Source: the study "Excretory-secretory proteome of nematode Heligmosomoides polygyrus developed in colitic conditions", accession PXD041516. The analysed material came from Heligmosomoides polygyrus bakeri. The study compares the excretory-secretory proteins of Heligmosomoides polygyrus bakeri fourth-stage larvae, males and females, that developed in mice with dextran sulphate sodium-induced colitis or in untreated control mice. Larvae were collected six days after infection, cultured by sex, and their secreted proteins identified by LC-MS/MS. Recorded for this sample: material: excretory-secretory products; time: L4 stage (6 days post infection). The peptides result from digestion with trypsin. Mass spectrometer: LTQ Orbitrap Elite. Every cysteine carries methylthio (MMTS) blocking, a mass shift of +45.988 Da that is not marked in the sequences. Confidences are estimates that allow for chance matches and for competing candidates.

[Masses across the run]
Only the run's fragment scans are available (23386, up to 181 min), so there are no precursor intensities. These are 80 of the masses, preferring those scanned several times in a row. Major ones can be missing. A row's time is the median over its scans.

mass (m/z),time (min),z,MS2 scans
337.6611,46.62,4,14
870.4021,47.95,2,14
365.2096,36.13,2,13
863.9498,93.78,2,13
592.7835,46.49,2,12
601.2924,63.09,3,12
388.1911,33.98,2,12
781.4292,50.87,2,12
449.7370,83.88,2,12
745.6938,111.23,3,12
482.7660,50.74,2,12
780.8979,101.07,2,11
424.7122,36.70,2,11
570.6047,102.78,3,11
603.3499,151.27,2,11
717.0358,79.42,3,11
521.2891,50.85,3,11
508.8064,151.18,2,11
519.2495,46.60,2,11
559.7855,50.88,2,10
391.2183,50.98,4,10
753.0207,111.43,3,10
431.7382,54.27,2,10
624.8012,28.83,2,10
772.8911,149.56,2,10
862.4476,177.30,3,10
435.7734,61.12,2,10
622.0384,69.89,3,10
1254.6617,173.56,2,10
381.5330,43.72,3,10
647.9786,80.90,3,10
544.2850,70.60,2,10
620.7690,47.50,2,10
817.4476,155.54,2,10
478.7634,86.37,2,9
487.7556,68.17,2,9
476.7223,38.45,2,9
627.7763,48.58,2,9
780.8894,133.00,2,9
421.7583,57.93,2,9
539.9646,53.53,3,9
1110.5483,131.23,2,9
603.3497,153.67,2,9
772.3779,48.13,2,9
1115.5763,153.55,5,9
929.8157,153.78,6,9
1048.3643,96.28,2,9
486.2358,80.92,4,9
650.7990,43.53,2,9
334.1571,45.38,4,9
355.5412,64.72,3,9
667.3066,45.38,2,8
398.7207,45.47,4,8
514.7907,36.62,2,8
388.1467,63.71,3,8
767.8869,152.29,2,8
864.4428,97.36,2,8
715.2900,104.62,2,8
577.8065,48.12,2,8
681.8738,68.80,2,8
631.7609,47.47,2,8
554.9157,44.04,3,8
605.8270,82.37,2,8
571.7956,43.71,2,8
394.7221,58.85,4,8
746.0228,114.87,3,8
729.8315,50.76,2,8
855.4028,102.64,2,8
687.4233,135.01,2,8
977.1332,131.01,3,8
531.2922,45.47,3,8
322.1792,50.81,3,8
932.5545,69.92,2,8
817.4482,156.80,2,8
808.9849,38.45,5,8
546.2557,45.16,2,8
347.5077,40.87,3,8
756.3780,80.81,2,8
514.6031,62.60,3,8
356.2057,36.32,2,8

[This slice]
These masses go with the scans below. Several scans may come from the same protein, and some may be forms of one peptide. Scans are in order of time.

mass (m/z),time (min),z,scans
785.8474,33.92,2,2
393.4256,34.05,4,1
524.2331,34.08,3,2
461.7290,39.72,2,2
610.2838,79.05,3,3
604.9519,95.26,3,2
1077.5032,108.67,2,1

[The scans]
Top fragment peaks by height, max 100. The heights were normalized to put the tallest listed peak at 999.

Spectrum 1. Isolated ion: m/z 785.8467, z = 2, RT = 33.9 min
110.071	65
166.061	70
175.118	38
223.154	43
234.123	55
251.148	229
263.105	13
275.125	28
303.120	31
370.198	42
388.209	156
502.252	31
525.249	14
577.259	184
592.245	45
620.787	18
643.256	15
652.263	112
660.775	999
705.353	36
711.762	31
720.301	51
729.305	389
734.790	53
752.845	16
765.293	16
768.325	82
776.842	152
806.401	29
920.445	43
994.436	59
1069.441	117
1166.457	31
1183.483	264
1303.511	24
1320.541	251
Ranking:
1. IHHNCNTKPGCVR [0.99]
Interpreted peaks:
| m/z | ion |
|---|---|
| 175.118 | y1 |
| 577.259 | y5 |
| 705.353 | y6 |
| 806.401 | y7 |
| 920.445 | y8 |
| 1069.441 | y9 |
| 1183.483 | y10 |
| 592.245 | y10++ |
| 1320.541 | y11 |
| 660.775 | y11++ |
| 729.305 | y12++ |
| 251.148 | b2 |
| 388.209 | b3 |
| 502.252 | b4 |
| 765.293 | b6 |
| 994.436 | b8 |
| 1166.457 | y10-NH3 |
| 1303.511 | y11-NH3 |
| 652.263 | y11-NH3++ |
| 720.301 | y12-H2O++ |
| 370.198 | b3-H2O |
| 223.154 | a2 |
| 776.842 | p-H2O++ |
| 275.125 | internal HH |
| 110.071 | Imm-H |

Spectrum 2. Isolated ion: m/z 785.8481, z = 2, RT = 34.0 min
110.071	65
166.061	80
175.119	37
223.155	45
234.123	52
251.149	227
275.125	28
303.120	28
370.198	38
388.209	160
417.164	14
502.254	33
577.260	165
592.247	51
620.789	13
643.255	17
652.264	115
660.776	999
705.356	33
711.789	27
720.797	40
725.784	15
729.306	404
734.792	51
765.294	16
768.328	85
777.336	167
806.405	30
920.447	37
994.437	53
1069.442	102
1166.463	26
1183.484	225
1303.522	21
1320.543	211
The same precursor as scan 1 and at about the same time. The peaks in common include that scan's y7, y8, y9, y10, y10++, y11, y11++ and y12++.
Ranking:
1. IHHNCNTKPGCVR [0.99]
Interpreted peaks:
| m/z | ion |
|---|---|
| 175.119 | y1 |
| 577.260 | y5 |
| 705.356 | y6 |
| 806.405 | y7 |
| 920.447 | y8 |
| 1069.442 | y9 |
| 1183.484 | y10 |
| 592.247 | y10++ |
| 1320.543 | y11 |
| 660.776 | y11++ |
| 729.306 | y12++ |
| 251.149 | b2 |
| 388.209 | b3 |
| 502.254 | b4 |
| 765.294 | b6 |
| 994.437 | b8 |
| 1166.463 | y10-NH3 |
| 1303.522 | y11-NH3 |
| 652.264 | y11-NH3++ |
| 720.797 | y12-NH3++ |
| 370.198 | b3-H2O |
| 223.155 | a2 |
| 777.336 | p-NH3++ |
| 275.125 | internal HH |
| 110.071 | Imm-H |

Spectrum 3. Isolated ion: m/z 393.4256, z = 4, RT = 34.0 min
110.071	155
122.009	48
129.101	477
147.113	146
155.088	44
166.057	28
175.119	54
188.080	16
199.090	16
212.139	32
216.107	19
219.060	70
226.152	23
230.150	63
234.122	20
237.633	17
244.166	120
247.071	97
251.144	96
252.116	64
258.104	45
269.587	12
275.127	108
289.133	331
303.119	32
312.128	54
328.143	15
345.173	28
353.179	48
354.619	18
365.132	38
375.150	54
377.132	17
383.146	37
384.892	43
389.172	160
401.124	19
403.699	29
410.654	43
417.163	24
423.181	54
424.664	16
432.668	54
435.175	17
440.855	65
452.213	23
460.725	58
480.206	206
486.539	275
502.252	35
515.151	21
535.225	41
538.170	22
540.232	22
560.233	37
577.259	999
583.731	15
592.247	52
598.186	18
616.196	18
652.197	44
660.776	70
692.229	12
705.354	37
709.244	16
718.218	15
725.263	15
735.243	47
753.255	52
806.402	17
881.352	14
The same neutral mass as scan 1, at another charge and at about the same time. The peaks in common include scan 1's b4, y1, y5, y6, y7, y10++ and y11++.
Ranking:
1. IHHNCNTKPGCVR [0.99]
Interpreted peaks:
| m/z | ion |
|---|---|
| 175.119 | y1 |
| 423.181 | y3 |
| 480.206 | y4 |
| 577.259 | y5 |
| 289.133 | y5++ |
| 705.354 | y6 |
| 353.179 | y6++ |
| 806.402 | y7 |
| 460.725 | y8++ |
| 535.225 | y9++ |
| 592.247 | y10++ |
| 660.776 | y11++ |
| 440.855 | y11+++ |
| 486.539 | y12+++ |
| 502.252 | b4 |
| 383.146 | b6++ |
| 560.233 | y5-NH3 |
| 452.213 | y8-NH3++ |
| 583.731 | y10-NH3++ |
| 424.664 | b7-H2O++ |
| 389.172 | p-NH3++++ |
| 212.139 | internal TK-H2O |
| 230.150 | internal TK |
| 275.127 | internal HH |
| 515.151 | internal HNCN |
| 110.071 | Imm-H |

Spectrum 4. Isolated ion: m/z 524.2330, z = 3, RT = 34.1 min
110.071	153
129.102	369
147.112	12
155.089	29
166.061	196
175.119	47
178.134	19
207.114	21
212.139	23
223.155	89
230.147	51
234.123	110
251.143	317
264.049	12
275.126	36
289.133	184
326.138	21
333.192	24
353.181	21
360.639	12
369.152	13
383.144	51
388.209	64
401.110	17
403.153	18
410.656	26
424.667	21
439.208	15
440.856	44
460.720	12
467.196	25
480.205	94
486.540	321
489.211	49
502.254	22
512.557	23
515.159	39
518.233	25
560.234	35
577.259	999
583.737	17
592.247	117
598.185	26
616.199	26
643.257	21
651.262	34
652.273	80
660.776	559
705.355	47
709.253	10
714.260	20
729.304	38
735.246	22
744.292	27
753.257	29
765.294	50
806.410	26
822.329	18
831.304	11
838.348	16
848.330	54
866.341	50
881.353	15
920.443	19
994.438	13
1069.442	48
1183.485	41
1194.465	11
The same neutral mass as scan 1, in a different charge state and at about the same time. The peaks in common include that scan's y6, y7, y8, y9, y10, y10++, y11++ and y12++.
Ranking:
1. IHHNCNTKPGCVR [0.99]
Interpreted peaks:
| m/z | ion |
|---|---|
| 175.119 | y1 |
| 480.205 | y4 |
| 577.259 | y5 |
| 289.133 | y5++ |
| 705.355 | y6 |
| 353.181 | y6++ |
| 806.410 | y7 |
| 920.443 | y8 |
| 460.720 | y8++ |
| 1069.442 | y9 |
| 1183.485 | y10 |
| 592.247 | y10++ |
| 660.776 | y11++ |
| 440.856 | y11+++ |
| 729.304 | y12++ |
| 486.540 | y12+++ |
| 388.209 | b3 |
| 502.254 | b4 |
| 765.294 | b6 |
| 866.341 | b7 |
| 994.438 | b8 |
| 560.234 | y5-NH3 |
| 583.737 | y10-NH3++ |
| 848.330 | b7-H2O |
| 424.667 | b7-H2O++ |
| 489.211 | b8-NH3++ |
| 223.155 | a2 |
| 838.348 | a7 |
| 518.233 | p-H2O+++ |
| 264.049 | internal NC |
| 275.126 | internal HH |
| 110.071 | Imm-H |

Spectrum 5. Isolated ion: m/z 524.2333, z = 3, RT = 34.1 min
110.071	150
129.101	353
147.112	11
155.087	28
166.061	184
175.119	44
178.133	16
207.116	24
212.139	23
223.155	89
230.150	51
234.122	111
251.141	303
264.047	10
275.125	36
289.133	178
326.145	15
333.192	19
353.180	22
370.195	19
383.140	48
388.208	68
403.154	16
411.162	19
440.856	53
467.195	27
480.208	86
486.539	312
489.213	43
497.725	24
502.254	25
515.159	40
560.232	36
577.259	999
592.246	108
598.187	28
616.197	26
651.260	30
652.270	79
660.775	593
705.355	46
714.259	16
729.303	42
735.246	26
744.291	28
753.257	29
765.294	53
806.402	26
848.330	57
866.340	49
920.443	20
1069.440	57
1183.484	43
The same neutral mass as scan 1, at another charge and at about the same time. Recurring here: that scan's y6, y7, y8, y9, y10, y10++, y11++ and y12++.
Ranking:
1. IHHNCNTKPGCVR [0.99]
Interpreted peaks:
| m/z | ion |
|---|---|
| 175.119 | y1 |
| 480.208 | y4 |
| 577.259 | y5 |
| 289.133 | y5++ |
| 705.355 | y6 |
| 353.180 | y6++ |
| 806.402 | y7 |
| 920.443 | y8 |
| 1069.440 | y9 |
| 1183.484 | y10 |
| 592.246 | y10++ |
| 660.775 | y11++ |
| 440.856 | y11+++ |
| 729.303 | y12++ |
| 486.539 | y12+++ |
| 388.208 | b3 |
| 502.254 | b4 |
| 765.294 | b6 |
| 866.340 | b7 |
| 497.725 | b8++ |
| 560.232 | y5-NH3 |
| 370.195 | b3-H2O |
| 848.330 | b7-H2O |
| 489.213 | b8-NH3++ |
| 223.155 | a2 |
| 212.139 | internal TK-H2O |
| 230.150 | internal TK |
| 264.047 | internal NC |
| 275.125 | internal HH |
| 110.071 | Imm-H |

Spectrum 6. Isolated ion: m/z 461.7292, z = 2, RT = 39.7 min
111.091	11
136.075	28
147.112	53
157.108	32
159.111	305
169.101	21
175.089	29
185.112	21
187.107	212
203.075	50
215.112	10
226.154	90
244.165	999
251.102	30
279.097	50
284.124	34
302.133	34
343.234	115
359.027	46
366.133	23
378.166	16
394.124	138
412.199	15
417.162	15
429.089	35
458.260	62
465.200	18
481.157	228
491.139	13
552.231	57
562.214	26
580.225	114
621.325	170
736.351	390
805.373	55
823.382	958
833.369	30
Ranking:
1. VSDYDVPK [0.99]
Interpreted peaks:
| m/z | ion |
|---|---|
| 147.112 | y1 |
| 244.165 | y2 |
| 343.234 | y3 |
| 458.260 | y4 |
| 621.325 | y5 |
| 736.351 | y6 |
| 823.382 | y7 |
| 412.199 | y7++ |
| 187.107 | b2 |
| 302.133 | b3 |
| 465.200 | b4 |
| 580.225 | b5 |
| 226.154 | y2-H2O |
| 805.373 | y7-H2O |
| 284.124 | b3-H2O |
| 562.214 | b5-H2O |
| 159.111 | a2 |
| 552.231 | a5 |
| 251.102 | internal DY-CO |
| 279.097 | internal DY |
| 378.166 | internal YDV |
| 394.124 | internal DYD |
| 481.157 | internal SDYD |
| 136.075 | Imm-Y |

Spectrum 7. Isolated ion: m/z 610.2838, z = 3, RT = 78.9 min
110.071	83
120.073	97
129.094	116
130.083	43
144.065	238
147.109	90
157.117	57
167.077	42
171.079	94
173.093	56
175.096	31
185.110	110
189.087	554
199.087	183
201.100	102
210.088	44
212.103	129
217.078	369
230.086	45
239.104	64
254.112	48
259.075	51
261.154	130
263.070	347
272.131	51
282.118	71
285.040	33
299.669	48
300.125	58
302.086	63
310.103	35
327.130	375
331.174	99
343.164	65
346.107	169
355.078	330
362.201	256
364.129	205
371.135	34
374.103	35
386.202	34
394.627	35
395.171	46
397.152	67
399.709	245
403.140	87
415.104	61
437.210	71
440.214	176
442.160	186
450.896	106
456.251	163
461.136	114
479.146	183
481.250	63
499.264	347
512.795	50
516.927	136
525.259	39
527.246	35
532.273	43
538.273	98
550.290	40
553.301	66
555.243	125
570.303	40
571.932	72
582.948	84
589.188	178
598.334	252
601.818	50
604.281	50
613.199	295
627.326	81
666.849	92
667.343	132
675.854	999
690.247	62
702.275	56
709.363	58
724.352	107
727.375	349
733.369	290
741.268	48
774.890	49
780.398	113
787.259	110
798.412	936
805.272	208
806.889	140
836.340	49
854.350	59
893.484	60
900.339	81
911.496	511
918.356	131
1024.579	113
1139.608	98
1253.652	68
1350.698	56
Ranking:
1. DTM[+15.9949]DPNDLLAEVHTNK [0.99]
Interpreted peaks:
| m/z | ion |
|---|---|
| 261.154 | y2 |
| 362.201 | y3 |
| 499.264 | y4 |
| 598.334 | y5 |
| 299.669 | y5++ |
| 727.375 | y6 |
| 798.412 | y7 |
| 399.709 | y7++ |
| 911.496 | y8 |
| 456.251 | y8++ |
| 1024.579 | y9 |
| 512.795 | y9++ |
| 1139.608 | y10 |
| 570.303 | y10++ |
| 1253.652 | y11 |
| 627.326 | y11++ |
| 1350.698 | y12 |
| 675.854 | y12++ |
| 733.369 | y13++ |
| 806.889 | y14++ |
| 217.078 | b2 |
| 479.146 | b4 |
| 690.247 | b6 |
| 805.272 | b7 |
| 918.356 | b8 |
| 173.093 | y3-NH3++ |
| 481.250 | y4-H2O |
| 709.363 | y6-H2O |
| 780.398 | y7-H2O |
| 893.484 | y8-H2O |
| 666.849 | y12-H2O++ |
| 667.343 | y12-NH3++ |
| 724.352 | y13-H2O++ |
| 774.890 | y14-CH4SO++ |
| 346.107 | b3-H2O |
| 461.136 | b4-H2O |
| 741.268 | b7-CH4SO |
| 787.259 | b7-H2O |
| 854.350 | b8-CH4SO |
| 900.339 | b8-H2O |
| 189.087 | a2 |
| 604.281 | p-H2O+++ |
| 212.103 | internal PN |
| 263.070 | internal M[+15.9949]D |
| 327.130 | internal DPN |
| 343.164 | internal NDL |
| 440.214 | internal PNDL |
| 442.160 | internal DPND |
| 553.301 | internal PNDLL |
| 110.071 | Imm-H |

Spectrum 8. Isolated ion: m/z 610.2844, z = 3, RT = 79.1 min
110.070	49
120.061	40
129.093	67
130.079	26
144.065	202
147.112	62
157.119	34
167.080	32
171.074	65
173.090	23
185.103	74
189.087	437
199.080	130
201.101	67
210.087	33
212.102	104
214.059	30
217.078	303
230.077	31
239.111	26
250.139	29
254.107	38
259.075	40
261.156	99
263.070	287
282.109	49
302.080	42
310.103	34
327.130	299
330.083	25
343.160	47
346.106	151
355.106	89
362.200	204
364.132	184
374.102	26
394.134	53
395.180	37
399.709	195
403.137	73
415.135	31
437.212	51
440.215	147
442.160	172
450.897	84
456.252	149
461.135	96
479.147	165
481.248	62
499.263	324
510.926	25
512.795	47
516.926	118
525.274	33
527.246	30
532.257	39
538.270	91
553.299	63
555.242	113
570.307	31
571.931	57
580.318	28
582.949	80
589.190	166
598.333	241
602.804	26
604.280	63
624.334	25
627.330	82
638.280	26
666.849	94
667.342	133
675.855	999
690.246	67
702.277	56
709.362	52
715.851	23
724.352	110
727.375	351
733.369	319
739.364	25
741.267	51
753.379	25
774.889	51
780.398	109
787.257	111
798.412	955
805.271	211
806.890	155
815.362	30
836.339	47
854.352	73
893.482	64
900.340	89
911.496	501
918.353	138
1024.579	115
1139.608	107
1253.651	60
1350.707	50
Same precursor as scan 7 and at about the same time. Recurring here: scan 7's y10, y10++, y11, y11++, y12, y12++, y13++ and y14++.
Ranking:
1. DTM[+15.9949]DPNDLLAEVHTNK [0.99]
Interpreted peaks:
| m/z | ion |
|---|---|
| 147.112 | y1 |
| 261.156 | y2 |
| 362.200 | y3 |
| 499.263 | y4 |
| 598.333 | y5 |
| 727.375 | y6 |
| 798.412 | y7 |
| 399.709 | y7++ |
| 911.496 | y8 |
| 456.252 | y8++ |
| 1024.579 | y9 |
| 512.795 | y9++ |
| 1139.608 | y10 |
| 570.307 | y10++ |
| 1253.651 | y11 |
| 627.330 | y11++ |
| 1350.707 | y12 |
| 675.855 | y12++ |
| 733.369 | y13++ |
| 806.890 | y14++ |
| 479.147 | b4 |
| 690.246 | b6 |
| 805.271 | b7 |
| 918.353 | b8 |
| 173.090 | y3-NH3++ |
| 481.248 | y4-H2O |
| 580.318 | y5-H2O |
| 709.362 | y6-H2O |
| 780.398 | y7-H2O |
| 893.482 | y8-H2O |
| 666.849 | y12-H2O++ |
| 667.342 | y12-NH3++ |
| 774.889 | y14-CH4SO++ |
| 346.106 | b3-H2O |
| 461.135 | b4-H2O |
| 741.267 | b7-CH4SO |
| 787.257 | b7-H2O |
| 854.352 | b8-CH4SO |
| 900.340 | b8-H2O |
| 189.087 | a2 |
| 604.280 | p-H2O+++ |
| 212.102 | internal PN |
| 230.077 | internal ND |
| 263.070 | internal M[+15.9949]D |
| 327.130 | internal DPN |
| 343.160 | internal NDL |
| 440.215 | internal PNDL |
| 442.160 | internal DPND |
| 553.299 | internal PNDLL |
| 624.334 | internal PNDLLA |
| 110.070 | Imm-H |

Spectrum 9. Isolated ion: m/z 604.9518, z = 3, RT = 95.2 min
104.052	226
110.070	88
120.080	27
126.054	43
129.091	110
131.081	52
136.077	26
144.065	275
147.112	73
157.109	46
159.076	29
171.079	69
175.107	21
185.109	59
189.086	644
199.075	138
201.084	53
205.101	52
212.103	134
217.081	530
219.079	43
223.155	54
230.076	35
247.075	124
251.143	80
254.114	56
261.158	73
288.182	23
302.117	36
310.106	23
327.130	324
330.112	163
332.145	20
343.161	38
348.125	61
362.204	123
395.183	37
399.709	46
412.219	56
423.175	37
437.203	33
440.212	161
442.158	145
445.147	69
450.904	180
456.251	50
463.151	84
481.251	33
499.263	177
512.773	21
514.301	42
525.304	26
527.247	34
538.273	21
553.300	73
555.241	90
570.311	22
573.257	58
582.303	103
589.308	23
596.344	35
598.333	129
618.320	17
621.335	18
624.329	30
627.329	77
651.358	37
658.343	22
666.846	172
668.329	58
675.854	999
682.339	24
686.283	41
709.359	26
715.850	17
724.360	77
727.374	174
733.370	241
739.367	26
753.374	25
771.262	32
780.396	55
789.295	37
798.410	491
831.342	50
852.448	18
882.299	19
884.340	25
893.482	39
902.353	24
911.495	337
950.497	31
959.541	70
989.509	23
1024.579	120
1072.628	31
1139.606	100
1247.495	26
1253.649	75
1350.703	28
Compared with scan 7, this peptide measures about 16.00 Da lighter. The peaks in common include scan 7's y9, y10, y10++, y11, y11++, y12, y12++ and y13++. Moved by the same mass: that scan's b4 to 463.151, b8 to 902.353.
Ranking:
1. DTMDPNDLLAEVHTNK [0.99]
Interpreted peaks:
| m/z | ion |
|---|---|
| 147.112 | y1 |
| 261.158 | y2 |
| 131.081 | y2++ |
| 362.204 | y3 |
| 499.263 | y4 |
| 598.333 | y5 |
| 727.374 | y6 |
| 798.410 | y7 |
| 399.709 | y7++ |
| 911.495 | y8 |
| 456.251 | y8++ |
| 1024.579 | y9 |
| 1139.606 | y10 |
| 570.311 | y10++ |
| 1253.649 | y11 |
| 627.329 | y11++ |
| 1350.703 | y12 |
| 675.854 | y12++ |
| 733.370 | y13++ |
| 217.081 | b2 |
| 348.125 | b3 |
| 463.151 | b4 |
| 902.353 | b8 |
| 481.251 | y4-H2O |
| 709.359 | y6-H2O |
| 780.396 | y7-H2O |
| 893.482 | y8-H2O |
| 618.320 | y11-H2O++ |
| 666.846 | y12-H2O++ |
| 724.360 | y13-H2O++ |
| 199.075 | b2-H2O |
| 330.112 | b3-H2O |
| 771.262 | b7-H2O |
| 884.340 | b8-H2O |
| 189.086 | a2 |
| 212.103 | internal PN |
| 219.079 | internal MD-CO |
| 230.076 | internal ND |
| 247.075 | internal MD |
| 327.130 | internal DPN |
| 343.161 | internal NDL |
| 440.212 | internal PNDL |
| 442.158 | internal DPND |
| 553.300 | internal PNDLL |
| 104.052 | Imm-M |
| 110.070 | Imm-H |

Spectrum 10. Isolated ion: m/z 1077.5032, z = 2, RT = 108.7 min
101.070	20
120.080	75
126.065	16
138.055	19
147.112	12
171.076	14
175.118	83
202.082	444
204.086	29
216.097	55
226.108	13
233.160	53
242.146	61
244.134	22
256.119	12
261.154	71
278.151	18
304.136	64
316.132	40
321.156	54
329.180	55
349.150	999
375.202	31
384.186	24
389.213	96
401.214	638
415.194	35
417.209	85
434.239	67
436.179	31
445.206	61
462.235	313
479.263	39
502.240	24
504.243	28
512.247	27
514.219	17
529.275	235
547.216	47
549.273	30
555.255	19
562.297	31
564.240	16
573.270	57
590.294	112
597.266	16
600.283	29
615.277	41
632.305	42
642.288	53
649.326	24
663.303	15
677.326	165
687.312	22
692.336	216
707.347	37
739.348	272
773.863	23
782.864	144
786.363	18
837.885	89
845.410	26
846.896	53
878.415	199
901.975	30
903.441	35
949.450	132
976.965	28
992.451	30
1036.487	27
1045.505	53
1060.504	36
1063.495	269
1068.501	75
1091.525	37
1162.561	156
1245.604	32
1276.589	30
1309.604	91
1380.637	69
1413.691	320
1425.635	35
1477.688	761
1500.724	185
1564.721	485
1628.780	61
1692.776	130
Ranking:
1. SNFLQSPAM[+15.9949]VNAWYQPER [0.99]
Interpreted peaks:
| m/z | ion |
|---|---|
| 175.118 | y1 |
| 401.214 | y3 |
| 529.275 | y4 |
| 692.336 | y5 |
| 878.415 | y6 |
| 949.450 | y7 |
| 1063.495 | y8 |
| 1162.561 | y9 |
| 1309.604 | y10 |
| 1380.637 | y11 |
| 1477.688 | y12 |
| 739.348 | y12++ |
| 1564.721 | y13 |
| 782.864 | y13++ |
| 1692.776 | y14 |
| 846.896 | y14++ |
| 903.441 | y15++ |
| 976.965 | y16++ |
| 202.082 | b2 |
| 349.150 | b3 |
| 462.235 | b4 |
| 590.294 | b5 |
| 677.326 | b6 |
| 845.410 | b8 |
| 992.451 | b9 |
| 1091.525 | b10 |
| 1276.589 | b12 |
| 384.186 | y3-NH3 |
| 512.247 | y4-NH3 |
| 1245.604 | y10-CH4SO |
| 1413.691 | y12-CH4SO |
| 707.347 | y12-CH4SO++ |
| 1500.724 | y13-CH4SO |
| 773.863 | y13-H2O++ |
| 1628.780 | y14-CH4SO |
| 837.885 | y14-H2O++ |
| 445.206 | b4-NH3 |
| 573.270 | b5-NH3 |
| 321.156 | a3 |
| 434.239 | a4 |
| 562.297 | a5 |
| 649.326 | a6 |
| 1045.505 | p-CH4SO++ |
| 1068.501 | p-H2O++ |
| 216.097 | internal QS |
| 316.132 | internal PAM[+15.9949] |
| 329.180 | internal LQS |
| 375.202 | internal NFL |
| 600.283 | internal PAM[+15.9949]VNA |
| 101.070 | Imm-Q |
| 120.080 | Imm-F |

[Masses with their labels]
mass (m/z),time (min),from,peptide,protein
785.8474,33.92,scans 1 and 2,IHHNCNTKPGCVR,Transthyretin-like family protein (A0A183FP05)
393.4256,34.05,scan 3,IHHNCNTKPGCVR,Transthyretin-like family protein (A0A183FP05)
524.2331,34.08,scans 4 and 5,IHHNCNTKPGCVR,Transthyretin-like family protein (A0A183FP05)
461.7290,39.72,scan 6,VSDYDVPK,Transthyretin-like family protein (A0A183FP05)
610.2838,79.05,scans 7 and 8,DTM[+15.9949]DPNDLLAEVHTNK,Transthyretin-like family protein (A0A183FP05)
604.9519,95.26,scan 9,DTMDPNDLLAEVHTNK,Transthyretin-like family protein (A0A183FP05)
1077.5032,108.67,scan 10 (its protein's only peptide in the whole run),SNFLQSPAM[+15.9949]VNAWYQPER,Peptidase_M13 domain-containing protein (A0A183GJZ9) (rests on one peptide)

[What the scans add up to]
- Scans 1, 2, 3, 4, 5, 6, 7, 8 and 9: 3 peptides of Transthyretin-like family protein (HPBE_LOCUS9297, A0A183FP05). These scans cover residues 48-63 and 85-105 of its 130 residues.